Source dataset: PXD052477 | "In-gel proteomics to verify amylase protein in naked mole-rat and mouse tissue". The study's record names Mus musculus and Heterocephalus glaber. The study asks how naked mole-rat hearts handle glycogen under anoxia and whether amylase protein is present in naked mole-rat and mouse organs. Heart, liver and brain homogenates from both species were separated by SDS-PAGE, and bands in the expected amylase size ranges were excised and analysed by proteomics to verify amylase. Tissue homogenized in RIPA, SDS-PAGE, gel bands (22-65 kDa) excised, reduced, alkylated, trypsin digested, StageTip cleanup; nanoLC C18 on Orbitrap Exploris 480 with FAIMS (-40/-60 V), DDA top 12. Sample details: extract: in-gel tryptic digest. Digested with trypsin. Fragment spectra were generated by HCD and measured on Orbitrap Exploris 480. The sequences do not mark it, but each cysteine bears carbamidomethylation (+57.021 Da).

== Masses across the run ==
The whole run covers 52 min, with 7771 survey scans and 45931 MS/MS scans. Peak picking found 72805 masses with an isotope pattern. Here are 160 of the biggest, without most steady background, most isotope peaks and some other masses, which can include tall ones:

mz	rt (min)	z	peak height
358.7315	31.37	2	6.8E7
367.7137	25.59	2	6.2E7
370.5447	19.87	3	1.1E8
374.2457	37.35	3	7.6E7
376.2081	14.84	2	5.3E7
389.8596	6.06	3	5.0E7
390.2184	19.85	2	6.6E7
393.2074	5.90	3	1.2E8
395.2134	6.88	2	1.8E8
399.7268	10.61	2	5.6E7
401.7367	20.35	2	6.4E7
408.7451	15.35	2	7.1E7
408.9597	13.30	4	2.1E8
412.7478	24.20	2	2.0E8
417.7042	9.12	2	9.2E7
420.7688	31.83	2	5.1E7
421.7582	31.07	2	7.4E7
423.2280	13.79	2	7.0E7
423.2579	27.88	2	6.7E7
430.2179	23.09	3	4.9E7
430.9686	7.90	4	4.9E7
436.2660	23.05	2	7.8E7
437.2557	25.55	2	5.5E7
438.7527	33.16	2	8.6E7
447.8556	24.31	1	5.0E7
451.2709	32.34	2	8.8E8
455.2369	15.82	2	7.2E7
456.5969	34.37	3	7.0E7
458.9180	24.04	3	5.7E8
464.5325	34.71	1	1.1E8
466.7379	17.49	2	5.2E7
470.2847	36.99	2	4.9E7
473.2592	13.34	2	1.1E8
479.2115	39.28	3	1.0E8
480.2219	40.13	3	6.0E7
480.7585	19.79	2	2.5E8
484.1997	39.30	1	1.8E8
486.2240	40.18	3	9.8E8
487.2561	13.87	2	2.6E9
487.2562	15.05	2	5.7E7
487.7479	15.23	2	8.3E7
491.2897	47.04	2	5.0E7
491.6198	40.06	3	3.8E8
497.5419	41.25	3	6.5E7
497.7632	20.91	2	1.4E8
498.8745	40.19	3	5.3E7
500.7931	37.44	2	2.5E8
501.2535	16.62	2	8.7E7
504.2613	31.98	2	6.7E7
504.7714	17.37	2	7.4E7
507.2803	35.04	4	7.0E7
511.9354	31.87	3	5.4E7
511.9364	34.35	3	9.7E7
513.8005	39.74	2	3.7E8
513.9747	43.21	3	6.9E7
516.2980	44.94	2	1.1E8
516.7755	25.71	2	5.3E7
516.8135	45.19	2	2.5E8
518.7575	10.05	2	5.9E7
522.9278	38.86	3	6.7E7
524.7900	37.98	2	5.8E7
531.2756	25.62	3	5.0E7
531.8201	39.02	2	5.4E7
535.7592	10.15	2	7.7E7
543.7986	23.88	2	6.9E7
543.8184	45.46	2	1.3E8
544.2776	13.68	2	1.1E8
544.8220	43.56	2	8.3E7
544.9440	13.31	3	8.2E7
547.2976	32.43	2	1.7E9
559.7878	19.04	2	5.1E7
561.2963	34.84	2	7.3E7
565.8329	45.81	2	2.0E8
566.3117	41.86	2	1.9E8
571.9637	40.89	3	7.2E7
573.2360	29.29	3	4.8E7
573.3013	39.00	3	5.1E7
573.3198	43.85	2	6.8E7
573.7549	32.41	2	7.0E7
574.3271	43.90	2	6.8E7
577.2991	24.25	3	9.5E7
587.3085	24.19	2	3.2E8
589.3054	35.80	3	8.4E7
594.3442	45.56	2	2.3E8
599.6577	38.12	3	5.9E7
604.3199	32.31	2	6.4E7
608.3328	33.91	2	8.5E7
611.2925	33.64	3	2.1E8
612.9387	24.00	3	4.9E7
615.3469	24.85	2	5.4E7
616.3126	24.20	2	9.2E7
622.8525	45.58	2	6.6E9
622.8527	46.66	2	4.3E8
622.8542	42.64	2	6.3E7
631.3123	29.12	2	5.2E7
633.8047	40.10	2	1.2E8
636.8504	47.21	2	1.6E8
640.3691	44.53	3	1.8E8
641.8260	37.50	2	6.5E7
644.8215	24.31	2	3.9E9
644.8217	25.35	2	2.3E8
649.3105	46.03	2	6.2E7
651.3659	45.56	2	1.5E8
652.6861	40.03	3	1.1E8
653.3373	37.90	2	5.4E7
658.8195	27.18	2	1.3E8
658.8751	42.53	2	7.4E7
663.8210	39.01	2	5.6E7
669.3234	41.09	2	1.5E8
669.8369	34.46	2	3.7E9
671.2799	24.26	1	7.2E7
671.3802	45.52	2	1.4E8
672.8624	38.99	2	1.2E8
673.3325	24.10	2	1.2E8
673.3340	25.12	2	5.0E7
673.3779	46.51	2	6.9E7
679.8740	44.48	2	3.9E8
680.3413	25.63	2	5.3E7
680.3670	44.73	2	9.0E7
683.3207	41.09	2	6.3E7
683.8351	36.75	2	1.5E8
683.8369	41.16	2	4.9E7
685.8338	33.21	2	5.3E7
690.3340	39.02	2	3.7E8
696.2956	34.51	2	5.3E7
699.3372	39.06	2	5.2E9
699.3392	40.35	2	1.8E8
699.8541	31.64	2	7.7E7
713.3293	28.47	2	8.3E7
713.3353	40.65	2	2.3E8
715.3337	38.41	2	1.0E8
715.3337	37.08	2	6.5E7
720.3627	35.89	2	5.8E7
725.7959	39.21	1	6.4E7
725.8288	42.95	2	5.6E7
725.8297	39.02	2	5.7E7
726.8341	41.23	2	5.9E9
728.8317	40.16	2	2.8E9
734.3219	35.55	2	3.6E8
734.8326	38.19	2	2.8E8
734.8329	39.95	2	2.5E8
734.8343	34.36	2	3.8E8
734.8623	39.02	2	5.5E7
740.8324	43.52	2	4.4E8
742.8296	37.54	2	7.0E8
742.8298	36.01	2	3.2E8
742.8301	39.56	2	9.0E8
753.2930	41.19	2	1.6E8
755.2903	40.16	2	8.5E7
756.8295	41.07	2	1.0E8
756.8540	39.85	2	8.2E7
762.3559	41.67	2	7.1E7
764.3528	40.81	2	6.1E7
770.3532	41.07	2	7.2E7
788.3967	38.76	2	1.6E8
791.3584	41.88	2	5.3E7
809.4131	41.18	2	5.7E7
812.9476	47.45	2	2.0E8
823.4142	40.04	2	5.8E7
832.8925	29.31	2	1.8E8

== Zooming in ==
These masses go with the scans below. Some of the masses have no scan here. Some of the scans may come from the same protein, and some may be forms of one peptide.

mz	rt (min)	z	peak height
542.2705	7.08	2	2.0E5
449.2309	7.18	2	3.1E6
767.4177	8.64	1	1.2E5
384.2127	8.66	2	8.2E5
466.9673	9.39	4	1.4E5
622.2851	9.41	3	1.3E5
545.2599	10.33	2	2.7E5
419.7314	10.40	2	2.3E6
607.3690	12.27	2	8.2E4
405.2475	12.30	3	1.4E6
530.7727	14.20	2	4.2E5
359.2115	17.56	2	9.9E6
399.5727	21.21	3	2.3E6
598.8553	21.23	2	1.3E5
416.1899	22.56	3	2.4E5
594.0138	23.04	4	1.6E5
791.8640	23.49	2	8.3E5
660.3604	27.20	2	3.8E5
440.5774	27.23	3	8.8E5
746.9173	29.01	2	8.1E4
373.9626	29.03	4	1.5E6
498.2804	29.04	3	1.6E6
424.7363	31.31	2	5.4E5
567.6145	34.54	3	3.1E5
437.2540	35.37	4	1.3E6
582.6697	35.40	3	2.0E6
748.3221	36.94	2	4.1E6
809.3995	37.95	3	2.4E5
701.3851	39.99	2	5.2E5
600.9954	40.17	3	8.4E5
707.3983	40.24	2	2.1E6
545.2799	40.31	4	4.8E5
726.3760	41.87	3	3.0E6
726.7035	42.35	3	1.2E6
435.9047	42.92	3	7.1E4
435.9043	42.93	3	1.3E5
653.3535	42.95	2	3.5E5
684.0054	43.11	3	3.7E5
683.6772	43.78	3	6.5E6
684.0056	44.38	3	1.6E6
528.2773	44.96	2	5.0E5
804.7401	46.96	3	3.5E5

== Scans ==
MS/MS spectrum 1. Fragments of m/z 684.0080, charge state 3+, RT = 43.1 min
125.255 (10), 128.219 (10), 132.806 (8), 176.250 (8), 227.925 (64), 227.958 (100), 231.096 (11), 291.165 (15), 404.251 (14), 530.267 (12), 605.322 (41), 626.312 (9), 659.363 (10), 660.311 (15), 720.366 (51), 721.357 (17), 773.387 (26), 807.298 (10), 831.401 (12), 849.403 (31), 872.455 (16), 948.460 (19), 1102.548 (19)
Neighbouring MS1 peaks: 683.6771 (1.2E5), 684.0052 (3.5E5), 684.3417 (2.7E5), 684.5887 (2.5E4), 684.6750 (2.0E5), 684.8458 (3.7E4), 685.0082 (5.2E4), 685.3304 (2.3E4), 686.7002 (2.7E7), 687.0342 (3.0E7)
Best candidate: DKGPDFLVTEVEN[Deamidated]GGSLGSK (fairly high)
Protein: Pyruvate kinase (GW7_06053, G5BHB1, Heterocephalus glaber)
Marked peaks: int TE at 231.096 | y(3) at 291.165 | y(4) at 404.251 | y(7) at 605.322 | b(6) at 660.311 | y(8) at 720.366 | b(7) at 773.387 | y(9) at 849.403 | b(8) at 872.455 | y(10) at 948.460 | b(10) at 1102.548

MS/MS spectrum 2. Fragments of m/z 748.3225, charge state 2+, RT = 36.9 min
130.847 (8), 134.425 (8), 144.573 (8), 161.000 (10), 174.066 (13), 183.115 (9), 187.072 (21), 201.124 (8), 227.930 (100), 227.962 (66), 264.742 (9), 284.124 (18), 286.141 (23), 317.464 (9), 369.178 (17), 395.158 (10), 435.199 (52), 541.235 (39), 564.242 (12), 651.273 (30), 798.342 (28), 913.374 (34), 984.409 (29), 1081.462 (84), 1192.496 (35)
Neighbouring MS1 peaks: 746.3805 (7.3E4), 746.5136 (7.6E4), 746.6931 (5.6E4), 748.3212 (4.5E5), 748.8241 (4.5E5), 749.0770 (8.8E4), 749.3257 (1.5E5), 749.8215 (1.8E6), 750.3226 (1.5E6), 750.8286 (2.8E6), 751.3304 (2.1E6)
Best candidate: no peptide assigned

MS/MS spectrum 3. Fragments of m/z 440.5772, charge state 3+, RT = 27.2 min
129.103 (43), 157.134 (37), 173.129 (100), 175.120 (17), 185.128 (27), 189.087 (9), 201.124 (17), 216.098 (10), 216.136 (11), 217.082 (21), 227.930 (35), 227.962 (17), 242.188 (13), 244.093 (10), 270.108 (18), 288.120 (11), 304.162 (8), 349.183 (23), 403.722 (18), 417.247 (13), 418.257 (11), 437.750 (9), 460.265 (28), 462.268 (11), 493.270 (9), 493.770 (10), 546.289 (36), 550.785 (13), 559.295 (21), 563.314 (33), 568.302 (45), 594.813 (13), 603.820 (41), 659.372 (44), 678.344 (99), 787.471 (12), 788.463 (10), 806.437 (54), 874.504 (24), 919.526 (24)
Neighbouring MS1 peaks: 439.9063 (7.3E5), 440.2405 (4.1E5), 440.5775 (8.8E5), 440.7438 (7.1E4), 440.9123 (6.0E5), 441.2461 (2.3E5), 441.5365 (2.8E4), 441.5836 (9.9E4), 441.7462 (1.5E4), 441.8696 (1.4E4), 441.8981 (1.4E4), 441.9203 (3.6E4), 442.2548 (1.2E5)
Best candidate: IASELKDTISSR (high)
Protein: Perilipin-1 isoform X1 (Plin1, A0AAX6PJC5, Heterocephalus glaber)
Marked peaks: a(2) at 157.134 | int IS-CO at 173.129 | y(1) at 175.120 | b(2) at 185.128 | int SE-CO at 189.087 | int IS at 201.124 | int SE at 217.082 | int LK at 242.188 | int ASE-H2O at 270.108 | int ASE at 288.120 | y(3) at 349.183 | y(7)++ at 403.722 | y(8)++ at 460.265 | y(4) at 462.268 | y(5)-NH3 at 546.289 | y(10)-H2O++ at 559.295 | y(5) at 563.314 | y(10)++ at 568.302 | y(11)-H2O++ at 594.813 | y(11)++ at 603.820 | y(6) at 678.344 | y(7) at 806.437 | y(8) at 919.526

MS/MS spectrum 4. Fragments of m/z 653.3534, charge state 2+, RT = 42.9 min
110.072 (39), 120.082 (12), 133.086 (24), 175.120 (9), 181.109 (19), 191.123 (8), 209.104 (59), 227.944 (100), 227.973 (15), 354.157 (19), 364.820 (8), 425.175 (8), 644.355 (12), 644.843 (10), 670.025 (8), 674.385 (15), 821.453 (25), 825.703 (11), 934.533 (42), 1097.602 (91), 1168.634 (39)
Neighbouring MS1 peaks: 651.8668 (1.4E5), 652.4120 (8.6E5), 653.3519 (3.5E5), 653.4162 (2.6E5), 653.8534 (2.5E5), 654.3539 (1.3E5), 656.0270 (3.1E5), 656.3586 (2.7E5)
Best candidate: HAYLFTLGEVR (high)
Protein: Kininogen-1 (KNG1, G5BT86, Heterocephalus glaber)
Marked peaks: immonium H at 110.072 | immonium F at 120.082 | y(1) at 175.120 | a(2) at 181.109 | b(2) at 209.104 | b(3)-H2O at 354.157 | parent-NH3++ at 644.843 | y(6) at 674.385 | y(7) at 821.453 | y(8) at 934.533 | y(9) at 1097.602 | y(10) at 1168.634

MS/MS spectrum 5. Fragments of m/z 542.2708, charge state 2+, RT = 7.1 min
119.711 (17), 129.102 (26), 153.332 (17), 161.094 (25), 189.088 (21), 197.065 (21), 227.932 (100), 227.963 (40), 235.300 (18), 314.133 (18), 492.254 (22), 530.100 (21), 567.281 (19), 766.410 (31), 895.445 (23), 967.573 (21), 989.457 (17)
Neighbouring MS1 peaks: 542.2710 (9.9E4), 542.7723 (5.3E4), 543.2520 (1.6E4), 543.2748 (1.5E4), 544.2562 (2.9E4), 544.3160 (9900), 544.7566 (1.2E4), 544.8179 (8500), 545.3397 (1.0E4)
Best candidate: TSEAKYQEK (fairly high)
Protein: Mitochondrial disaggregase (GW7_07745, G5AVU0, Heterocephalus glaber)
Marked peaks: y(1)-H2O at 129.102 | a(2) at 161.094 | b(2) at 189.088 | y(4) at 567.281 | y(6) at 766.410 | y(7) at 895.445

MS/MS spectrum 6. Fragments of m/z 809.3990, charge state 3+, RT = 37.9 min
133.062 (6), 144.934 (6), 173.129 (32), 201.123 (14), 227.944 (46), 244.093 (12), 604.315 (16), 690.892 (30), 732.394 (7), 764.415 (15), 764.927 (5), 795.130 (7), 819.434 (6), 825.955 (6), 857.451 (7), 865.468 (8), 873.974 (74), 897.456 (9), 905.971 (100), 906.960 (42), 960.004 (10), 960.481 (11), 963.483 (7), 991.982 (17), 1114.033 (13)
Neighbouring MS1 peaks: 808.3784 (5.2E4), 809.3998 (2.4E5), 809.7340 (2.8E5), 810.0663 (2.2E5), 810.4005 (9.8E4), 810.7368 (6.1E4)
Best candidate: SLDQGDPGEM[Oxidation]PPAPR[Methyl]SGFLATPR (very low)
Protein: Perilipin-1 isoform X1 (Plin1, A0AAX6PJC5, Heterocephalus glaber), if the peptide is right
Marked peaks: a(2) at 173.129 | b(2) at 201.123 | int DQ at 244.093 | y(13)++ at 690.892 | y(14)++ at 764.415 | y(16)++ at 857.451 | y(17)-CH4SO++ at 873.974 | y(17)-NH3++ at 897.456 | y(17)++ at 905.971 | y(18)++ at 963.483 | b(19)++ at 991.982

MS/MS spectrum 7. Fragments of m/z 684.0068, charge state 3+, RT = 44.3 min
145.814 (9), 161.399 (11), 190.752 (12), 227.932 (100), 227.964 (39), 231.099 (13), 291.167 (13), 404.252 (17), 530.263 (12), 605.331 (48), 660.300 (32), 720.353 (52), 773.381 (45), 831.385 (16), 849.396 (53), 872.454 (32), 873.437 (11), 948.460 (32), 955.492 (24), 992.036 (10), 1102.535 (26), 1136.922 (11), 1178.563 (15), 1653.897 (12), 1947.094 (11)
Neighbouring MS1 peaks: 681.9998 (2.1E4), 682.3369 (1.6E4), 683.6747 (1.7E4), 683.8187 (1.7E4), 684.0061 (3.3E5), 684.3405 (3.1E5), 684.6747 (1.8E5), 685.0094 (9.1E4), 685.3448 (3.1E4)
The same precursor as scan 1. The peaks in common include that scan's b(8), b(10), y(3), y(4), y(7), y(8), y(9) and y(10).
Best candidate: DKGPDFLVTEVEN[Deamidated]GGSLGSK (fairly high)
Protein: Pyruvate kinase (GW7_06053, G5BHB1, Heterocephalus glaber)
Marked peaks: int TE at 231.099 | y(3) at 291.167 | y(4) at 404.252 | y(7) at 605.331 | b(6) at 660.300 | y(8) at 720.353 | b(7) at 773.381 | y(9)-H2O at 831.385 | y(9) at 849.396 | b(8) at 872.454 | y(10) at 948.460 | b(9)-H2O at 955.492 | b(10) at 1102.535 | y(12) at 1178.563

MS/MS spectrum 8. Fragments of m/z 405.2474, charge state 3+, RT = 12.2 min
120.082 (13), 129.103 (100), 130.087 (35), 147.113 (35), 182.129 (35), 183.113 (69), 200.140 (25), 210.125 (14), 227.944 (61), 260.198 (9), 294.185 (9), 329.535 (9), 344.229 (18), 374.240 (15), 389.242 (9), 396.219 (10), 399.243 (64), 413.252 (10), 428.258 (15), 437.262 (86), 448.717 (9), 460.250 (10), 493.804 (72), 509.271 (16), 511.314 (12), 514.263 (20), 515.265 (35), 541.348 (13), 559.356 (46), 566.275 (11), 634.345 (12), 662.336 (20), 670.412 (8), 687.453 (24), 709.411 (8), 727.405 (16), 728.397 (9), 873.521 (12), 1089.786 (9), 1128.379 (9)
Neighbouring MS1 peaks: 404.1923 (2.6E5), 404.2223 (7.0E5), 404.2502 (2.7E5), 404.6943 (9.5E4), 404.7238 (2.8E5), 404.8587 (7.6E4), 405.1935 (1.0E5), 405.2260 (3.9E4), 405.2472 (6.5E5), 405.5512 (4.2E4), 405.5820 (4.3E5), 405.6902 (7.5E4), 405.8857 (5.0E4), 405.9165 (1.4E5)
Best candidate: QVLGEKGKNIK (high)
Protein: Pyruvate kinase (GW7_06053, G5BHB1, Heterocephalus glaber)
Marked peaks: y(1)-H2O at 129.103 | y(1)-NH3 at 130.087 | y(1) at 147.113 | a(2) at 200.140 | b(2)-H2O at 210.125 | y(2) at 260.198 | y(6)++ at 344.229 | y(3) at 374.240 | parent-H2O+++ at 399.243 | int GKNI at 413.252 | y(8)-H2O++ at 428.258 | y(8)++ at 437.262 | y(9)++ at 493.804 | b(5)-H2O at 509.271 | y(5) at 559.356 | y(6) at 687.453 | y(8) at 873.521

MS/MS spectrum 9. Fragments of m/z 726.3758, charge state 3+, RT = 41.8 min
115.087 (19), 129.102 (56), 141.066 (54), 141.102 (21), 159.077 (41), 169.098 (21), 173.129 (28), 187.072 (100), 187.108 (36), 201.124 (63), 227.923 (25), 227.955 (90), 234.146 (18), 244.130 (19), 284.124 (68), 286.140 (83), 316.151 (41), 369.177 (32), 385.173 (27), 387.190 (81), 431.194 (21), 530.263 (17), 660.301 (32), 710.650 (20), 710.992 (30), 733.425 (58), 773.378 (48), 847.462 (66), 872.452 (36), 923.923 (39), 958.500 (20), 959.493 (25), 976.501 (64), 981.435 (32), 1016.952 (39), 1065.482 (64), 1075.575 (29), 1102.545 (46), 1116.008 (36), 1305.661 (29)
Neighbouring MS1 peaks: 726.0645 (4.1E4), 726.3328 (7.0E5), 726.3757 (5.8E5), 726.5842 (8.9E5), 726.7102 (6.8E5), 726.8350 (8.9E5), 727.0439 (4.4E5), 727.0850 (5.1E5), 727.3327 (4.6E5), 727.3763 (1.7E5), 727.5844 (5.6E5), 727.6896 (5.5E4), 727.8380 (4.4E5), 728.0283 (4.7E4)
Compared with scan 1, this peptide measures about 127.10 Da heavier. Shared peaks include scan 1's b(6), b(7), b(8) and b(10). Shifted by that mass: that scan's y(8) to 847.462 (y(9) here), y(9) to 976.501 (y(10) here), y(10) to 1075.575 (y(11) here).
Best candidate: DKGPDFLVTEVENGGSLGSKK (fairly high)
Protein: Pyruvate kinase (GW7_06053, G5BHB1, Heterocephalus glaber)
Marked peaks: y(1)-H2O at 129.102 | b(2) at 244.130 | b(3)-NH3 at 284.124 | b(7)++ at 387.190 | b(6) at 660.301 | y(8) at 733.425 | b(7) at 773.378 | y(9) at 847.462 | b(8) at 872.452 | y(10)-H2O at 958.500 | y(10)-NH3 at 959.493 | y(10) at 976.501 | y(11) at 1075.575 | b(10) at 1102.545 | y(13) at 1305.661

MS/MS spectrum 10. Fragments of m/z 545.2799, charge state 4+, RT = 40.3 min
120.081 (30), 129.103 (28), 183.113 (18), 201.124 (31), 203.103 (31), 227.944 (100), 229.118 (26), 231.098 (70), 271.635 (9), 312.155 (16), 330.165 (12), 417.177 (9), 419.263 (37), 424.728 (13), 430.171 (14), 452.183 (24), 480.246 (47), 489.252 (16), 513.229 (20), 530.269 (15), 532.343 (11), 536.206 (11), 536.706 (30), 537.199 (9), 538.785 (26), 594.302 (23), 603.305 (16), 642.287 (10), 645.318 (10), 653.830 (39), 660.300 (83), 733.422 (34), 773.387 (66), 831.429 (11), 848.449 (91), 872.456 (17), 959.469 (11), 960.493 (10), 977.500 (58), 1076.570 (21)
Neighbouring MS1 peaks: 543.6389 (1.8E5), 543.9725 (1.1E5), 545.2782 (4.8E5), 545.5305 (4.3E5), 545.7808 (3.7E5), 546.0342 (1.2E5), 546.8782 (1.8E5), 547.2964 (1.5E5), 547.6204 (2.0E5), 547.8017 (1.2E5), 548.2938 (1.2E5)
Against scan 9, this peptide measures about 0.98 Da heavier. Recurring here: that scan's b(6), b(7), b(8) and y(8). Moved by the same mass: scan 9's y(9) to 848.449, y(10) to 977.500, y(11) to 1076.570.
Best candidate: DKGPDFLVTEVEN[Deamidated]GGSLGSKK (high)
Protein: Pyruvate kinase (GW7_06053, G5BHB1, Heterocephalus glaber)
Marked peaks: immonium F at 120.081 | y(1)-H2O at 129.103 | int VT-H2O at 183.113 | int VT at 201.124 | int TE-CO at 203.103 | int EV at 229.118 | int TE at 231.098 | int VTE-H2O at 312.155 | int VTE at 330.165 | int GPDF at 417.177 | y(4) at 419.263 | y(9)++ at 424.728 | y(10)-H2O++ at 480.246 | y(10)++ at 489.252 | b(5) at 513.229 | y(11)-NH3++ at 530.269 | y(5) at 532.343 | y(11)++ at 538.785 | y(17)+++ at 594.302 | y(12)++ at 603.305 | b(6)-H2O at 642.287 | y(13)-NH3++ at 645.318 | y(13)++ at 653.830 | b(6) at 660.300 | y(8) at 733.422 | b(7) at 773.387 | y(9)-NH3 at 831.429 | y(9) at 848.449 | b(8) at 872.456 | y(10)-H2O at 959.469 | y(10) at 977.500 | y(11) at 1076.570

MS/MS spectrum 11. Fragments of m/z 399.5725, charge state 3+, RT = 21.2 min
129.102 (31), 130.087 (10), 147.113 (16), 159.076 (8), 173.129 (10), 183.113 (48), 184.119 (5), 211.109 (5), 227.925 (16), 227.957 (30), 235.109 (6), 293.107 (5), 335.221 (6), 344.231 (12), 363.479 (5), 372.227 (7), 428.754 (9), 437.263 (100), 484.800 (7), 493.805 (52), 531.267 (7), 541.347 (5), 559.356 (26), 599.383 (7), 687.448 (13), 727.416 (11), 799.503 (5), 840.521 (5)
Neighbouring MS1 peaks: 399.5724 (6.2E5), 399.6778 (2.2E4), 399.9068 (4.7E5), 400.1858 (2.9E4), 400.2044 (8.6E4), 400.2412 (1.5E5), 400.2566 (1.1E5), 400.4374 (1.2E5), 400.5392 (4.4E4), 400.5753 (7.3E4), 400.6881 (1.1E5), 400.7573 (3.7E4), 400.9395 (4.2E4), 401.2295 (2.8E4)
Against scan 8, the neutral mass is about 17.02 Da lighter. The peaks in common include that scan's y(1), y(5), y(6), y(6)++, y(8)++ and y(9)++.
Best candidate: [Gln->pyro-Glu]-QVLGEKGKNIK (high)
Protein: Pyruvate kinase (GW7_06053, G5BHB1, Heterocephalus glaber)
Marked peaks: y(1)-H2O at 129.102 | y(1)-NH3 at 130.087 | y(1) at 147.113 | a(2) at 183.113 | a(2) iso1 at 184.119 | b(2) at 211.109 | y(6)++ at 344.231 | y(8)-NH3++ at 428.754 | y(8)++ at 437.263 | y(9)-H2O++ at 484.800 | y(9)++ at 493.805 | y(5) at 559.356 | y(6) at 687.448

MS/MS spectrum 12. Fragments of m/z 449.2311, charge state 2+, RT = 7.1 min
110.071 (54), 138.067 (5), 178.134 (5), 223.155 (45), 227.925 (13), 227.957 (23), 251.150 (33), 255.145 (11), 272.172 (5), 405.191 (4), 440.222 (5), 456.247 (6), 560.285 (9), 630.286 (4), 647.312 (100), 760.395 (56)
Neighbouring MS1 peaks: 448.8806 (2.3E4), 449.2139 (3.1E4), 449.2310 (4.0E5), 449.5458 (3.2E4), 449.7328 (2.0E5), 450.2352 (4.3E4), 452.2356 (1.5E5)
Best candidate: HLSSNSPR (high)
Protein: Junction plakoglobin (Jup, A0AAX6PVG6, Heterocephalus glaber)
Marked peaks: immonium H at 110.071 | a(2) at 223.155 | b(2) at 251.150 | y(2)-NH3 at 255.145 | y(2) at 272.172 | parent-H2O++ at 440.222 | y(5) at 560.285 | y(6)-NH3 at 630.286 | y(6) at 647.312 | y(7) at 760.395

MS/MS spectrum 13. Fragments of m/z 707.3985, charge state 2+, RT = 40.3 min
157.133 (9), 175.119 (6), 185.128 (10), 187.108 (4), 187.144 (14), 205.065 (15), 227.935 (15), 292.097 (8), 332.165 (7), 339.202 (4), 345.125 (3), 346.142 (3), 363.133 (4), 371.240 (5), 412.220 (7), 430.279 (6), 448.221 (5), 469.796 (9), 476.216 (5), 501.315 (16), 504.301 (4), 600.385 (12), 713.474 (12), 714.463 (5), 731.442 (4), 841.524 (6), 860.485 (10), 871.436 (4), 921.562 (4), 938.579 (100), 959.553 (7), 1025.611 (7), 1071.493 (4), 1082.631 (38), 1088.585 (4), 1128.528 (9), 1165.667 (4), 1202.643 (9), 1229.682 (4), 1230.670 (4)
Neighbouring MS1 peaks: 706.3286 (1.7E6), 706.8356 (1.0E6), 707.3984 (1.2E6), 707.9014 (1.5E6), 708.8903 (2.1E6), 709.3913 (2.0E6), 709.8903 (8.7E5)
Best candidate: ALM[Oxidation]GSPQLVAGVVR (high)
Protein: Junction plakoglobin (Jup, A0AAX6PVG6, Heterocephalus glaber)
Marked peaks: a(2) at 157.133 | y(1) at 175.119 | b(2) at 185.128 | int M[Oxidation]G at 205.065 | int M[Oxidation]GS at 292.097 | b(3) at 332.165 | int PQL at 339.202 | b(5)-CH4SO at 412.220 | y(4) at 430.279 | a(5) at 448.221 | y(9)++ at 469.796 | b(5) at 476.216 | y(5) at 501.315 | y(10)-H2O++ at 504.301 | y(6) at 600.385 | y(7) at 713.474 | y(8) at 841.524 | y(9)-NH3 at 921.562 | y(9) at 938.579 | y(10) at 1025.611 | y(11) at 1082.631 | y(12)-CH4SO at 1165.667 | y(12) at 1229.682

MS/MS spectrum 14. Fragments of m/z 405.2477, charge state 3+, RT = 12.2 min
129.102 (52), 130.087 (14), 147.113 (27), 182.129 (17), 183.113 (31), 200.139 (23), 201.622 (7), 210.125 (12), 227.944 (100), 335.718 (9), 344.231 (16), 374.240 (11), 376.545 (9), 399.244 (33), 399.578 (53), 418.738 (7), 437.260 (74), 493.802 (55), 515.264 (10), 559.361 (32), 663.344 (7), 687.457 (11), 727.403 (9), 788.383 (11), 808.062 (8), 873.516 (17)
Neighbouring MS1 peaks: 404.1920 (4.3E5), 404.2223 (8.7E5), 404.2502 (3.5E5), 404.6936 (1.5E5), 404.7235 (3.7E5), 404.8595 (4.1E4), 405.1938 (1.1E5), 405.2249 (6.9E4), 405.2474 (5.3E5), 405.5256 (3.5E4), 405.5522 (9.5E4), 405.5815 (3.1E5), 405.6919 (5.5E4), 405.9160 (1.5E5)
Same precursor as scan 8 and at about the same time. The peaks in common include that scan's y(1), y(3), y(5), y(6), y(6)++, y(8), y(8)++ and y(9)++.
Best candidate: QVLGEKGKNIK (high)
Protein: Pyruvate kinase (GW7_06053, G5BHB1, Heterocephalus glaber)
Marked peaks: y(1)-H2O at 129.102 | y(1)-NH3 at 130.087 | y(1) at 147.113 | a(2) at 200.139 | b(2)-H2O at 210.125 | y(6)-NH3++ at 335.718 | y(6)++ at 344.231 | y(3) at 374.240 | parent-H2O+++ at 399.244 | parent-NH3+++ at 399.578 | y(8)++ at 437.260 | y(9)++ at 493.802 | y(5) at 559.361 | y(6) at 687.457 | y(8) at 873.516

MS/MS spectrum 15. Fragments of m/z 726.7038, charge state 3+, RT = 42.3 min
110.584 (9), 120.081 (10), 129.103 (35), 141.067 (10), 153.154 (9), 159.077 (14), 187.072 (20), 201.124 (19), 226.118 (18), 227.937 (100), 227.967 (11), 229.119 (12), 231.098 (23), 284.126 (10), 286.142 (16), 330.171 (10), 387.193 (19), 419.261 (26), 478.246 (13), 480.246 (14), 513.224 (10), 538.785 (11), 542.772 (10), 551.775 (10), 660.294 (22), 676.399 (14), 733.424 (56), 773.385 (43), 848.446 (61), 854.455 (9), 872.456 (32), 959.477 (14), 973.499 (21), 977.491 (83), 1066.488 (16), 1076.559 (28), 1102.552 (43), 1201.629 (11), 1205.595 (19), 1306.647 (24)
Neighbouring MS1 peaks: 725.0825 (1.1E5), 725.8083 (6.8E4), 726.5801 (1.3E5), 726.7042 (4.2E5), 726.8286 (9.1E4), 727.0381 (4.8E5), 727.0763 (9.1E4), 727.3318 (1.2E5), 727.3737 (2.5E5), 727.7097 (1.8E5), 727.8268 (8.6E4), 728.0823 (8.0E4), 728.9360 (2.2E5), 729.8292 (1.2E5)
The same neutral mass as scan 10, in a different charge state, but 2 min later. The peaks in common include scan 10's b(7), b(8), y(4), y(8), y(9), y(10), y(11) and y(11)++.
Best candidate: DKGPDFLVTEVEN[Deamidated]GGSLGSKK (high)
Protein: Pyruvate kinase (GW7_06053, G5BHB1, Heterocephalus glaber)
Marked peaks: immonium F at 120.081 | y(1)-H2O at 129.103 | int VT at 201.124 | b(2)-H2O at 226.118 | int EV at 229.119 | int TE at 231.098 | b(3)-NH3 at 284.126 | b(7)++ at 387.193 | y(4) at 419.261 | b(9)-H2O++ at 478.246 | y(10)-H2O++ at 480.246 | b(5) at 513.224 | y(11)++ at 538.785 | b(10)-H2O++ at 542.772 | b(10)++ at 551.775 | b(6) at 660.294 | y(7) at 676.399 | y(8) at 733.424 | b(7) at 773.385 | y(9) at 848.446 | b(8)-H2O at 854.455 | b(8) at 872.456 | y(10)-H2O at 959.477 | b(9) at 973.499 | y(10) at 977.491 | y(11) at 1076.559 | b(10) at 1102.552 | b(11) at 1201.629 | y(12) at 1205.595 | y(13) at 1306.647

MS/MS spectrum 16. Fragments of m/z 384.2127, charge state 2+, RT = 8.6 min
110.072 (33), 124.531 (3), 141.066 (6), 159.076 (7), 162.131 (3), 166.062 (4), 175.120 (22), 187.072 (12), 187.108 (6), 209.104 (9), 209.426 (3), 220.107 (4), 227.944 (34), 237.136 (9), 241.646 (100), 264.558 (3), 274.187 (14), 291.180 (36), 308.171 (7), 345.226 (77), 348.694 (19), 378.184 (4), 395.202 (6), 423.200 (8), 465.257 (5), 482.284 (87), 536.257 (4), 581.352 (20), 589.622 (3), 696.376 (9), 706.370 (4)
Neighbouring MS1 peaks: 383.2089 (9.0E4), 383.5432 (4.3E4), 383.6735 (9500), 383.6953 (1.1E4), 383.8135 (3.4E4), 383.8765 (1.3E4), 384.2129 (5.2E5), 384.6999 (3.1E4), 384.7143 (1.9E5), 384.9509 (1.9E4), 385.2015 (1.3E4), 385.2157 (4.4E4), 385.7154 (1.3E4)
Best candidate: ADVHAVR (high)
Protein: Pyruvate kinase (GW7_06053, G5BHB1, Heterocephalus glaber)
Marked peaks: immonium H at 110.072 | a(2) at 159.076 | y(1) at 175.120 | b(2) at 187.072 | int HA at 209.104 | int VH at 237.136 | y(4)++ at 241.646 | y(2) at 274.187 | y(5)++ at 291.180 | int VHA at 308.171 | y(3) at 345.226 | y(6)++ at 348.694 | a(4) at 395.202 | b(4) at 423.200 | y(4)-NH3 at 465.257 | y(4) at 482.284 | y(5) at 581.352 | y(6) at 696.376

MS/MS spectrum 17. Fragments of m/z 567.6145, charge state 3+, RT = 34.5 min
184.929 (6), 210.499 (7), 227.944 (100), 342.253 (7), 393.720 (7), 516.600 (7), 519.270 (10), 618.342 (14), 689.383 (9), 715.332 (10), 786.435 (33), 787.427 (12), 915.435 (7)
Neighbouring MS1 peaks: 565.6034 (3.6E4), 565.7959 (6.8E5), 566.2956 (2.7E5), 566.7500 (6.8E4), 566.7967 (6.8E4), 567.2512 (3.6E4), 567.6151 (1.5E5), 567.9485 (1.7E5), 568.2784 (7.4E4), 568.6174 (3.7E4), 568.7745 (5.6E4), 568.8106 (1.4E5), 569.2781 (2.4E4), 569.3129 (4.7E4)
Best candidate: AGDKDDIAEPAVCALR (fairly high)
Protein: Junction plakoglobin (Jup, A0AAX6PVG6, Heterocephalus glaber)
Marked peaks: y(7)++ at 393.720 | y(4) at 519.270 | y(5) at 618.342 | y(6) at 689.383 | b(7) at 715.332 | y(7) at 786.435

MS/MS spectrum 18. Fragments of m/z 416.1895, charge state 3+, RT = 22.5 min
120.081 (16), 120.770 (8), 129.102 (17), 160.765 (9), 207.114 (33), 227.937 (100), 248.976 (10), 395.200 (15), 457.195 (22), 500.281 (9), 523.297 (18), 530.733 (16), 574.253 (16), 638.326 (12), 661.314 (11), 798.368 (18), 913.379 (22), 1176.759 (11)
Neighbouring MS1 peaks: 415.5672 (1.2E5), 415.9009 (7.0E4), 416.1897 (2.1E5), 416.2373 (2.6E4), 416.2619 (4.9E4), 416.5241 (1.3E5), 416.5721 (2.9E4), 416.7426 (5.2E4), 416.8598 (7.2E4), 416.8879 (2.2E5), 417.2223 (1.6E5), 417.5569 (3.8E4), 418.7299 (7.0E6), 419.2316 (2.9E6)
Best candidate: VSFDCDKGYR (high)
Protein: Complement component receptor 1-like protein (GW7_07550, G5BP08, Heterocephalus glaber)
Marked peaks: immonium F at 120.081 | y(3) at 395.200 | y(7)++ at 457.195 | y(4) at 523.297 | y(8)++ at 530.733 | y(9)++ at 574.253 | y(5) at 638.326 | y(6) at 798.368 | y(7) at 913.379

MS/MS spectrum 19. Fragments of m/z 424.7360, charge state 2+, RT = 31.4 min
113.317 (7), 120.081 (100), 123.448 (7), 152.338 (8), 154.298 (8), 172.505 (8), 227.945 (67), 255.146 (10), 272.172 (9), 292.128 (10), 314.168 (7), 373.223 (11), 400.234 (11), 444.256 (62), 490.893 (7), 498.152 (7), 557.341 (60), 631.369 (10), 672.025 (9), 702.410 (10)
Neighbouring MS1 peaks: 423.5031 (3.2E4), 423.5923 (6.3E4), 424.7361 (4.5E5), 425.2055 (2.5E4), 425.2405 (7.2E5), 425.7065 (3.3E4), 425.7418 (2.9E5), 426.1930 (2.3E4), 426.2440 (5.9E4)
Best candidate: SGFLATPR (high)
Protein: Perilipin-1 isoform X1 (Plin1, A0AAX6PJC5, Heterocephalus glaber)
Marked peaks: immonium F at 120.081 | y(2)-NH3 at 255.146 | y(2) at 272.172 | b(3) at 292.128 | y(3) at 373.223 | y(4) at 444.256 | y(5) at 557.341

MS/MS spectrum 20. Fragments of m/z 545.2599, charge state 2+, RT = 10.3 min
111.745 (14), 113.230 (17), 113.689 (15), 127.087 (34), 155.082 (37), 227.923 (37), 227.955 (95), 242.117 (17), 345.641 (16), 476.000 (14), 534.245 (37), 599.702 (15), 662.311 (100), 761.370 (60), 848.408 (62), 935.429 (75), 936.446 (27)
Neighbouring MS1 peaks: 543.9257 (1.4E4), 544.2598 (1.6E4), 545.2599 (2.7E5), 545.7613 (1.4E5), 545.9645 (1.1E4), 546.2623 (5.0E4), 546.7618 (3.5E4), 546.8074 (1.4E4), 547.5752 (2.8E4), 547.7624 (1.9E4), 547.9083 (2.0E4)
Best candidate: GPSSVQCQAR (high)
Protein: Complement component receptor 1-like protein (GW7_07550, G5BP08, Heterocephalus glaber)
Marked peaks: a(2) at 127.087 | b(2) at 155.082 | b(3) at 242.117 | y(4) at 534.245 | y(5) at 662.311 | y(6) at 761.370 | y(7) at 848.408 | y(8) at 935.429

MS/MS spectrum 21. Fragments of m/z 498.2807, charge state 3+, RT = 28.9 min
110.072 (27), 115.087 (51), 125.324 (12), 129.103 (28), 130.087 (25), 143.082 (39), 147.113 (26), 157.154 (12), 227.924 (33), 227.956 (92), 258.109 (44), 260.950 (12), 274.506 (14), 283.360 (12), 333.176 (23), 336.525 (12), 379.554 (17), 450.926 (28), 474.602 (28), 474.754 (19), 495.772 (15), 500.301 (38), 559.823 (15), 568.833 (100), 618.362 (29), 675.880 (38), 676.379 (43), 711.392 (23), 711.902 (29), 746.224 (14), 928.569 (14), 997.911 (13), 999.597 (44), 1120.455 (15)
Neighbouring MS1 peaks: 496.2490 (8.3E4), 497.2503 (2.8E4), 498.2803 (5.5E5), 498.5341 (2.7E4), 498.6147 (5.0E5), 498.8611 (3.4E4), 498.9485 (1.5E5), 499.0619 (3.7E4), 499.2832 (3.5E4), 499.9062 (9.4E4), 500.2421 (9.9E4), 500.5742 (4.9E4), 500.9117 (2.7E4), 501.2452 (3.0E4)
Best candidate: AADVHAVRQVLGEK (high)
Protein: Pyruvate kinase (GW7_06053, G5BHB1, Heterocephalus glaber)
Marked peaks: immonium H at 110.072 | a(2) at 115.087 | y(1)-H2O at 129.103 | y(1)-NH3 at 130.087 | b(2) at 143.082 | y(1) at 147.113 | b(3) at 258.109 | y(3) at 333.176 | y(13)+++ at 474.602 | b(9)++ at 474.754 | y(9)++ at 500.301 | y(10)-H2O++ at 559.823 | y(10)++ at 568.833 | y(11)++ at 618.362 | y(12)++ at 675.880 | y(12)++ iso1 at 676.379 | y(13)++ at 711.392 | y(8) at 928.569 | y(9) at 999.597

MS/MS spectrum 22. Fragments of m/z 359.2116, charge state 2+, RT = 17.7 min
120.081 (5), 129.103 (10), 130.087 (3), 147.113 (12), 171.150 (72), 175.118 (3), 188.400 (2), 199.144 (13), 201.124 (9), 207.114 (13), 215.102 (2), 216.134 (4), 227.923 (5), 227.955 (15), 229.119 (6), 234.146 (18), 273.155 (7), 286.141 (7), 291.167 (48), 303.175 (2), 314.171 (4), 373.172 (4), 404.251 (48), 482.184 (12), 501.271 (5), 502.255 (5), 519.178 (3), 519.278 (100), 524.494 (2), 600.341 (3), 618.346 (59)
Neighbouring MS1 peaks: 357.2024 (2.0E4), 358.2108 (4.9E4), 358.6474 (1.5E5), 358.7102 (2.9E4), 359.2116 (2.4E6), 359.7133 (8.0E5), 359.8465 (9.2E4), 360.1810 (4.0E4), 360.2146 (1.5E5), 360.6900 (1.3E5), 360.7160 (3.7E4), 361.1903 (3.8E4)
Best candidate: VVDIGSK (high)
Protein: Pyruvate kinase (GW7_06053, G5BHB1, Heterocephalus glaber)
Marked peaks: y(1)-H2O at 129.103 | y(1)-NH3 at 130.087 | y(1) at 147.113 | a(2) at 171.150 | b(2) at 199.144 | int DI-CO at 201.124 | int VD at 215.102 | y(2)-H2O at 216.134 | int DI at 229.119 | y(2) at 234.146 | y(3)-H2O at 273.155 | int DIG at 286.141 | y(3) at 291.167 | b(3) at 314.171 | int DIGS at 373.172 | y(4) at 404.251 | y(5)-H2O at 501.271 | y(5)-NH3 at 502.255 | y(5) at 519.278 | y(6)-H2O at 600.341 | y(6) at 618.346

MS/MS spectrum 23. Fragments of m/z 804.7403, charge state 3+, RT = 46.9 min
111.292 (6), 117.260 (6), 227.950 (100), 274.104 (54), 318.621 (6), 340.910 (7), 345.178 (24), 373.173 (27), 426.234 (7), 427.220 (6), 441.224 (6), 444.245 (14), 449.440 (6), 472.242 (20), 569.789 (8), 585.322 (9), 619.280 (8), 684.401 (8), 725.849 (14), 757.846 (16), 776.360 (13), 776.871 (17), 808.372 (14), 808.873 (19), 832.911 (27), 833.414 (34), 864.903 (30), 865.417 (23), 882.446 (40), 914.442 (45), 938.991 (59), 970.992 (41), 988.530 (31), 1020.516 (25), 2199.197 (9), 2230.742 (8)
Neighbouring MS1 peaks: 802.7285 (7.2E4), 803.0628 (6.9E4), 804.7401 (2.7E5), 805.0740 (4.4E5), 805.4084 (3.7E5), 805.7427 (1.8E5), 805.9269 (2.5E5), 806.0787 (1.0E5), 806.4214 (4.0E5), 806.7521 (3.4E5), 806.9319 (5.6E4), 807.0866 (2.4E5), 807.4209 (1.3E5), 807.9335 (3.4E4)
Best candidate: TGDVVIVLTGW[Dioxidation]RPGSGFTNTM[Oxidation]R (very low); or TGDVVIVLTGW[Dioxidation]RP[Oxidation]GSGFTNTMR (very low)
Protein: Pyruvate kinase (GW7_06053, G5BHB1, Heterocephalus glaber), if the peptide is right
Marked peaks (first sequence): b(3) at 274.104 | a(4) at 345.178 | b(4) at 373.173 | a(5) at 444.245 | b(5) at 472.242 | b(6) at 585.322 | b(7) at 684.401 | y(13)-CH4SO++ at 725.849 | y(13)++ at 757.846 | y(14)++ at 808.372 | y(14)++ iso1 at 808.873 | y(15)-CH4SO++ at 832.911 | y(15)-CH4SO++ iso1 at 833.414 | y(15)++ at 864.903 | y(8)-CH4SO at 865.417 | y(16)-CH4SO++ at 882.446 | y(16)++ at 914.442 | y(17)-CH4SO++ at 938.991 | y(17)++ at 970.992 | y(18)-CH4SO++ at 988.530 | y(18)++ at 1020.516

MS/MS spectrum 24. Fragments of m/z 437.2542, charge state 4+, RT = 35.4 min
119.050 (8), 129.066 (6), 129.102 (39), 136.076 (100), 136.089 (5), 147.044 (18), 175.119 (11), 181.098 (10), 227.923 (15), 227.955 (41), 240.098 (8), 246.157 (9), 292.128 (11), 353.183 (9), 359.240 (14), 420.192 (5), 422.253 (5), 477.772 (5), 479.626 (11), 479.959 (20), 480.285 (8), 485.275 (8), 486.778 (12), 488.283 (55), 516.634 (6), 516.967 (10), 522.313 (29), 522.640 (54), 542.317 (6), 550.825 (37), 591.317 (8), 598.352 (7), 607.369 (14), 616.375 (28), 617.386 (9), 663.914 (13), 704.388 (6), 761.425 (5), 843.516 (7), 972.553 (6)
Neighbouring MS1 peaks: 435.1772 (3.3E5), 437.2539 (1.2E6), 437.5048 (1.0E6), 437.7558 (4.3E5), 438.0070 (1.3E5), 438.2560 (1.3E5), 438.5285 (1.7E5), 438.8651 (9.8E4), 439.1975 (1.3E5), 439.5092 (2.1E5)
Best candidate: YQQLIKENLKEIAR (high)
Protein: Methylmalonate-semialdehyde/malonate-semialdehyde dehydrogenase [acylating], mitochondrial (Aldh6a1, Q9EQ20, Mus musculus)
Marked peaks: immonium Y at 136.076 | y(1) at 175.119 | y(2) at 246.157 | b(2) at 292.128 | y(3) at 359.240 | b(3) at 420.192 | y(7)++ at 422.253 | y(8)-H2O++ at 477.772 | int IKEN at 485.275 | y(8)++ at 486.778 | y(4) at 488.283 | y(9)-NH3++ at 542.317 | y(9)++ at 550.825 | y(10)-H2O++ at 598.352 | y(10)++ at 607.369 | y(5) at 616.375 | y(11)++ at 663.914 | y(7) at 843.516 | y(8) at 972.553

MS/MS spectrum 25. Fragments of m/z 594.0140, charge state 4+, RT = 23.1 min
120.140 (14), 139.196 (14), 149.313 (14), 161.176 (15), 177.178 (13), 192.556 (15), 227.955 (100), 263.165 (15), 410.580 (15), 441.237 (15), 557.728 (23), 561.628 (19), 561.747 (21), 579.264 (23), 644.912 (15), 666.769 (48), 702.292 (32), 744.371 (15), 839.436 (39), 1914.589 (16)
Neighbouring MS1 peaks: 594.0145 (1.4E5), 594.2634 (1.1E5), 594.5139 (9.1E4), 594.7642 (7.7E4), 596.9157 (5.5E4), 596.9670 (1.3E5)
Best candidate: ASSHSRDPM[Oxidation]EAM[Oxidation]AMGSVQASYK (low)
Protein: Pyruvate kinase (GW7_06053, G5BHB1, Heterocephalus glaber), if the peptide is right
Marked peaks: b(10)++ at 557.728 | b(12)++ at 666.769 | b(13)++ at 702.292 | y(8) at 839.436

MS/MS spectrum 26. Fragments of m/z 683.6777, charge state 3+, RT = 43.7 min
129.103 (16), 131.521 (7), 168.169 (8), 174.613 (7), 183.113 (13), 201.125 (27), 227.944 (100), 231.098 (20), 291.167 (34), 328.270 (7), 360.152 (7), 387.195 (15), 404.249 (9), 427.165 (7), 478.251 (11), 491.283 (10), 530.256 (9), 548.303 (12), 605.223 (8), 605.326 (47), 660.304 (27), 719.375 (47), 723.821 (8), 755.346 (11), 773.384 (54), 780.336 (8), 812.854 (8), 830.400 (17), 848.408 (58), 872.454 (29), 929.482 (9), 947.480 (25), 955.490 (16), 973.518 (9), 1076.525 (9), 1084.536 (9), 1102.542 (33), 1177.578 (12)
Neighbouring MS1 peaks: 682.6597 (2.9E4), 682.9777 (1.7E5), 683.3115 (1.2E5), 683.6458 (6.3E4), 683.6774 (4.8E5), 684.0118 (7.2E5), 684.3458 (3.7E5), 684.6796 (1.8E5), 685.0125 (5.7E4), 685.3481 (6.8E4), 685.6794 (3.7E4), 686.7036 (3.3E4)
Relative to scan 7, this peptide measures about 0.99 Da lighter. The peaks in common include scan 7's b(6), b(7), b(8), b(10), y(3), y(4) and y(7). Shifted by that mass: that scan's y(8) to 719.375, y(9) to 848.408, y(10) to 947.480, y(12) to 1177.578.
Best candidate: DKGPDFLVTEVENGGSLGSK (high)
Protein: Pyruvate kinase (GW7_06053, G5BHB1, Heterocephalus glaber)
Marked peaks: y(1)-H2O at 129.103 | int VT-H2O at 183.113 | int VT at 201.125 | int TE at 231.098 | y(3) at 291.167 | b(7)++ at 387.195 | y(4) at 404.249 | b(9)-H2O++ at 478.251 | y(5) at 491.283 | y(11)-NH3++ at 530.256 | y(6) at 548.303 | y(7) at 605.326 | b(6) at 660.304 | y(8) at 719.375 | b(7) at 773.384 | y(9)-H2O at 830.400 | y(9) at 848.408 | b(8) at 872.454 | y(10)-H2O at 929.482 | y(10) at 947.480 | b(9)-H2O at 955.490 | y(11) at 1076.525 | b(10)-H2O at 1084.536 | b(10) at 1102.542 | y(12) at 1177.578

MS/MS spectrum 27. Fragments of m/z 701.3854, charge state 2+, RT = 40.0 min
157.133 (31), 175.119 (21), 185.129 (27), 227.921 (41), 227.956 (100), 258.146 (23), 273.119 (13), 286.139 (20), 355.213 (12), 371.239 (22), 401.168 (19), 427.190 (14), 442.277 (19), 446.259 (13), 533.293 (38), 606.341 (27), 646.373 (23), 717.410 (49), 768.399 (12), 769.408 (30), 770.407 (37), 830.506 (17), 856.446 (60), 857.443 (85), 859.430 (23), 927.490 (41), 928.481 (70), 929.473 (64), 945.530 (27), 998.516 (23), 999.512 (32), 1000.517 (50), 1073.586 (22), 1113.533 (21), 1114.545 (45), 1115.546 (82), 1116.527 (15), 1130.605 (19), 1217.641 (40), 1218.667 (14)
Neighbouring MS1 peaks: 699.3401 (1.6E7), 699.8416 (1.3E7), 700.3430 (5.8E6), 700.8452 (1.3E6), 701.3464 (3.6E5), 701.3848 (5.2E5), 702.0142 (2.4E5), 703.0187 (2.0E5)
Best candidate: LASGGADLALSGIEK (fairly high); or LASGGADLALGSIEK (very low)
Protein: Perilipin-1 isoform X1 (Plin1, A0AAX6PJC5, Heterocephalus glaber)
Marked peaks (first sequence): a(2) at 157.133 | b(2) at 185.129 | y(2)-H2O at 258.146 | int ASGG at 273.119 | y(4) at 446.259 | y(5) at 533.293 | y(6) at 646.373 | y(7) at 717.410 | y(8) at 830.506 | y(9)-NH3 at 928.481 | y(9) at 945.530 | y(11) at 1073.586 | y(12) at 1130.605 | y(13) at 1217.641

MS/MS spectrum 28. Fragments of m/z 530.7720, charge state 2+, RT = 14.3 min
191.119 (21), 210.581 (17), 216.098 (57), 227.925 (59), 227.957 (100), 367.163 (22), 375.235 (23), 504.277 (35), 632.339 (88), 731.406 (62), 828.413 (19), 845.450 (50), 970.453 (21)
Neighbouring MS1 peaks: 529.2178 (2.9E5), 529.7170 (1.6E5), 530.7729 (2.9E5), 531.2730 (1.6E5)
Best candidate: TNNVQEVTR (high)
Protein: Mitochondrial disaggregase (GW7_07745, G5AVU0, Heterocephalus glaber)
Marked peaks: b(2) at 216.098 | y(3) at 375.235 | y(4) at 504.277 | y(5) at 632.339 | y(6) at 731.406 | y(7) at 845.450

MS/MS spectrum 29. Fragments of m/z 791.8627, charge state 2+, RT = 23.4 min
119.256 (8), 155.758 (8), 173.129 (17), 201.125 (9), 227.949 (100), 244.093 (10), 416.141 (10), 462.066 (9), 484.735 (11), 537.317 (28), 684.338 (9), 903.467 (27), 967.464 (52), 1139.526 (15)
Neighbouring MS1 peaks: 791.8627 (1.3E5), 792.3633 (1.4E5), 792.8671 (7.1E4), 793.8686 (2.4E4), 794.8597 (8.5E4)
Best candidate: SLDQGDPGEM[Oxidation]PPAPR (fairly high)
Protein: Perilipin-1 isoform X1 (Plin1, A0AAX6PJC5, Heterocephalus glaber)
Marked peaks: a(2) at 173.129 | b(2) at 201.125 | int DQ at 244.093 | int DQGD at 416.141 | y(5) at 537.317 | y(6) at 684.338 | y(9)-CH4SO at 903.467 | y(9) at 967.464 | y(11) at 1139.526

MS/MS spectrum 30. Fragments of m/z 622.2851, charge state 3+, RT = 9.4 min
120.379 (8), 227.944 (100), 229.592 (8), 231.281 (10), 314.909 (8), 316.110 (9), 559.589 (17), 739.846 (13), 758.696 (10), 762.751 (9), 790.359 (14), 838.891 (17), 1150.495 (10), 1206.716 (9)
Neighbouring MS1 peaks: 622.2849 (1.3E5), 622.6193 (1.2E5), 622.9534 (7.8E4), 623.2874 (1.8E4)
Best candidate: TSPTAEKTDEEEKEDR (fairly high)
Protein: RNA helicase (DDX19A, A0A0P6JWR4, Heterocephalus glaber)
Marked peaks: y(14)+++ at 559.589 | y(12)++ at 739.846 | y(13)++ at 790.359 | y(14)++ at 838.891 | y(9) at 1150.495

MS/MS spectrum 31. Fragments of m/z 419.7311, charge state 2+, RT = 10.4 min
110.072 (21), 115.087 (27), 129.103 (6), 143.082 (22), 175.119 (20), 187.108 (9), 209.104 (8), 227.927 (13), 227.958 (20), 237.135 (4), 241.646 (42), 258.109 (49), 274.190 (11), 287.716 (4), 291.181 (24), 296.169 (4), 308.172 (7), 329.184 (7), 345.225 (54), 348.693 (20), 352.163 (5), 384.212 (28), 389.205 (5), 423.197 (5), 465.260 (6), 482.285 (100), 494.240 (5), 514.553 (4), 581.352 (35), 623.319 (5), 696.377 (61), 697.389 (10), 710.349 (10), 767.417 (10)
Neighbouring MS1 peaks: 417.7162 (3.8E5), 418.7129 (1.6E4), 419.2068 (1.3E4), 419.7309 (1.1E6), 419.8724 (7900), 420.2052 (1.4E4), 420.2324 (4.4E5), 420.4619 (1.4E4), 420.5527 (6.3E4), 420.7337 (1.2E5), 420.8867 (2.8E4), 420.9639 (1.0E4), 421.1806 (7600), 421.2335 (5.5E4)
Relative to scan 16, the neutral mass is about 71.04 Da heavier. The peaks in common include scan 16's y(2), y(3), y(4), y(4)++, y(5), y(5)++, y(6) and y(6)++. Moved by the same mass: that scan's b(2) to 258.109 (b(3) here), b(4) to 494.240 (b(5) here).
Best candidate: AADVHAVR (high)
Protein: Pyruvate kinase (GW7_06053, G5BHB1, Heterocephalus glaber)
Marked peaks: immonium H at 110.072 | a(2) at 115.087 | b(2) at 143.082 | y(1) at 175.119 | int HA at 209.104 | int VH at 237.135 | y(4)++ at 241.646 | b(3) at 258.109 | y(2) at 274.190 | y(5)++ at 291.181 | int VHA at 308.172 | y(3) at 345.225 | y(6)++ at 348.693 | int DVH at 352.163 | y(7)++ at 384.212 | int ADVH at 423.197 | y(4)-NH3 at 465.260 | y(4) at 482.285 | b(5) at 494.240 | y(5) at 581.352 | y(6) at 696.377 | y(7) at 767.417

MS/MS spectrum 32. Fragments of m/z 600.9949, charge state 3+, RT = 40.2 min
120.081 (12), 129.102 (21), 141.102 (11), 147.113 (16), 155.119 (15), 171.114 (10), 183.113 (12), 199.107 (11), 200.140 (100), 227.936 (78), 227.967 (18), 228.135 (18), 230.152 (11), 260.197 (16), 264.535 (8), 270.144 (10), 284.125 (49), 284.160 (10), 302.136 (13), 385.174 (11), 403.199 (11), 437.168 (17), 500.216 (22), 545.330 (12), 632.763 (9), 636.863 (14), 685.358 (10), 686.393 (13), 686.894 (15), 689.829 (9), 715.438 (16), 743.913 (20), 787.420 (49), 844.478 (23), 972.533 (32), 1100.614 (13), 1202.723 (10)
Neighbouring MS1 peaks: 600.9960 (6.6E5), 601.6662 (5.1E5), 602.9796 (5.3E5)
Best candidate: NLSDVATKQEGLEGVLK (high)
Protein: Junction plakoglobin (Jup, A0AAX6PVG6, Heterocephalus glaber)
Marked peaks: y(1)-H2O at 129.102 | y(1) at 147.113 | int VA at 171.114 | a(2) at 200.140 | b(2) at 228.135 | int TK at 230.152 | y(2) at 260.197 | int SDV-H2O at 284.125 | int SDV at 302.136 | y(5) at 545.330 | y(12)++ at 636.863 | y(13)++ at 686.393 | y(13)++ iso1 at 686.894 | y(7) at 715.438 | y(14)++ at 743.913 | y(15)++ at 787.420 | y(8) at 844.478 | y(9) at 972.533

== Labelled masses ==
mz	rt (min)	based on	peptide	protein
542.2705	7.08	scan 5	TSEAKYQEK	Mitochondrial disaggregase (G5AVU0)
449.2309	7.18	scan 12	HLSSNSPR	Jup
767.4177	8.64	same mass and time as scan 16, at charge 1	ADVHAVR	Pyruvate kinase (G5BHB1)
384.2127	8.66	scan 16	ADVHAVR	Pyruvate kinase (G5BHB1)
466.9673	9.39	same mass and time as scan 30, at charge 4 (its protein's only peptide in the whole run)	TSPTAEKTDEEEKEDR	DDX19A (rests on one peptide)
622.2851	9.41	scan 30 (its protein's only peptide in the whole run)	TSPTAEKTDEEEKEDR	DDX19A (rests on one peptide)
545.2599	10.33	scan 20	GPSSVQCQAR	Complement component receptor 1-like protein (G5BP08)
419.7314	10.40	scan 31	AADVHAVR	Pyruvate kinase (G5BHB1)
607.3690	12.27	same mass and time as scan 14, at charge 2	QVLGEKGKNIK	Pyruvate kinase (G5BHB1)
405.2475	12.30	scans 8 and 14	QVLGEKGKNIK	Pyruvate kinase (G5BHB1)
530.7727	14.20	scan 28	TNNVQEVTR	Mitochondrial disaggregase (G5AVU0)
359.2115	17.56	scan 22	VVDIGSK	Pyruvate kinase (G5BHB1)
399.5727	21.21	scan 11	[Gln->pyro-Glu]-QVLGEKGKNIK	Pyruvate kinase (G5BHB1)
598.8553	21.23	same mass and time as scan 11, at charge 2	[Gln->pyro-Glu]-QVLGEKGKNIK	Pyruvate kinase (G5BHB1)
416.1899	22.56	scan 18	VSFDCDKGYR	Complement component receptor 1-like protein (G5BP08)
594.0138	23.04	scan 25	ASSHSRDPM[Oxidation]EAM[Oxidation]AMGSVQASYK (uncertain)	Pyruvate kinase (G5BHB1), if the peptide is right
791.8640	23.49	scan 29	SLDQGDPGEM[Oxidation]PPAPR	Plin1
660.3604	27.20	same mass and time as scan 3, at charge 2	IASELKDTISSR	Plin1
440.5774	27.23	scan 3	IASELKDTISSR	Plin1
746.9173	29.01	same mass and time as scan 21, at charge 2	AADVHAVRQVLGEK	Pyruvate kinase (G5BHB1)
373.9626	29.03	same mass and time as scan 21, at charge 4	AADVHAVRQVLGEK	Pyruvate kinase (G5BHB1)
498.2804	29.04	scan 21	AADVHAVRQVLGEK	Pyruvate kinase (G5BHB1)
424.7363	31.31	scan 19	SGFLATPR	Plin1
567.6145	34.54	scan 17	AGDKDDIAEPAVCALR	Jup
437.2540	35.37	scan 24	YQQLIKENLKEIAR	Aldh6a1
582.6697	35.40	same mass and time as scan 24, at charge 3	YQQLIKENLKEIAR	Aldh6a1
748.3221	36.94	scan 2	unknown	-
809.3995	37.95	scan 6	SLDQGDPGEM[Oxidation]PPAPR[Methyl]SGFLATPR (only a guess)	Plin1, if the peptide is right
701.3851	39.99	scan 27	LASGGADLALSGIEK	Plin1
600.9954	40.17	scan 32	NLSDVATKQEGLEGVLK	Jup
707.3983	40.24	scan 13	ALM[Oxidation]GSPQLVAGVVR	Jup
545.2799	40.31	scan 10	DKGPDFLVTEVEN[Deamidated]GGSLGSKK	Pyruvate kinase (G5BHB1)
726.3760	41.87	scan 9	DKGPDFLVTEVENGGSLGSKK	Pyruvate kinase (G5BHB1)
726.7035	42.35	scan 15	DKGPDFLVTEVEN[Deamidated]GGSLGSKK	Pyruvate kinase (G5BHB1)
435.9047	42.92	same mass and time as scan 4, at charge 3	HAYLFTLGEVR	KNG1
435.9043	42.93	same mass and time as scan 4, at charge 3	HAYLFTLGEVR	KNG1
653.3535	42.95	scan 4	HAYLFTLGEVR	KNG1
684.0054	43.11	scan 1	DKGPDFLVTEVEN[Deamidated]GGSLGSK	Pyruvate kinase (G5BHB1)
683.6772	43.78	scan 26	DKGPDFLVTEVENGGSLGSK	Pyruvate kinase (G5BHB1)
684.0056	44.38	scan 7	DKGPDFLVTEVEN[Deamidated]GGSLGSK	Pyruvate kinase (G5BHB1)
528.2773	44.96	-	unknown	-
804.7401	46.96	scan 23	TGDVVIVLTGW[Dioxidation]RPGSGFTNTM[Oxidation]R (only a guess)	Pyruvate kinase (G5BHB1), if the peptide is right

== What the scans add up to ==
- Scans 1, 7, 8, 9, 10, 11, 14, 15, 16, 21, 22, 26 and 31: 7 peptides of Pyruvate kinase (GW7_06053, G5BHB1, Heterocephalus glaber). These scans cover residues 258-264, 278-298 and 339-357 of its 688 residues. Scans 23 and 25 may belong here too.
- Scans 3, 19, 27 and 29: 4 peptides of Perilipin-1 isoform X1 (Plin1, A0AAX6PJC5, Heterocephalus glaber). These scans cover residues 233-244, 293-307 and 582-604 of its 637 residues. Scan 6 may belong here too.
- Scans 5 and 28: 2 peptides of Mitochondrial disaggregase (GW7_07745, G5AVU0, Heterocephalus glaber). These scans cover residues 143-151 and 338-346 of its 726 residues.
- Scans 12, 13, 17 and 32: 4 peptides of Junction plakoglobin (Jup, A0AAX6PVG6, Heterocephalus glaber). These scans cover residues 178-191, 360-367, 378-394 and 445-460 of its 742 residues.
- Scans 18 and 20: 2 peptides of Complement component receptor 1-like protein (GW7_07550, G5BP08, Heterocephalus glaber). These scans cover residues 1262-1271 and 1311-1320 of its 2530 residues.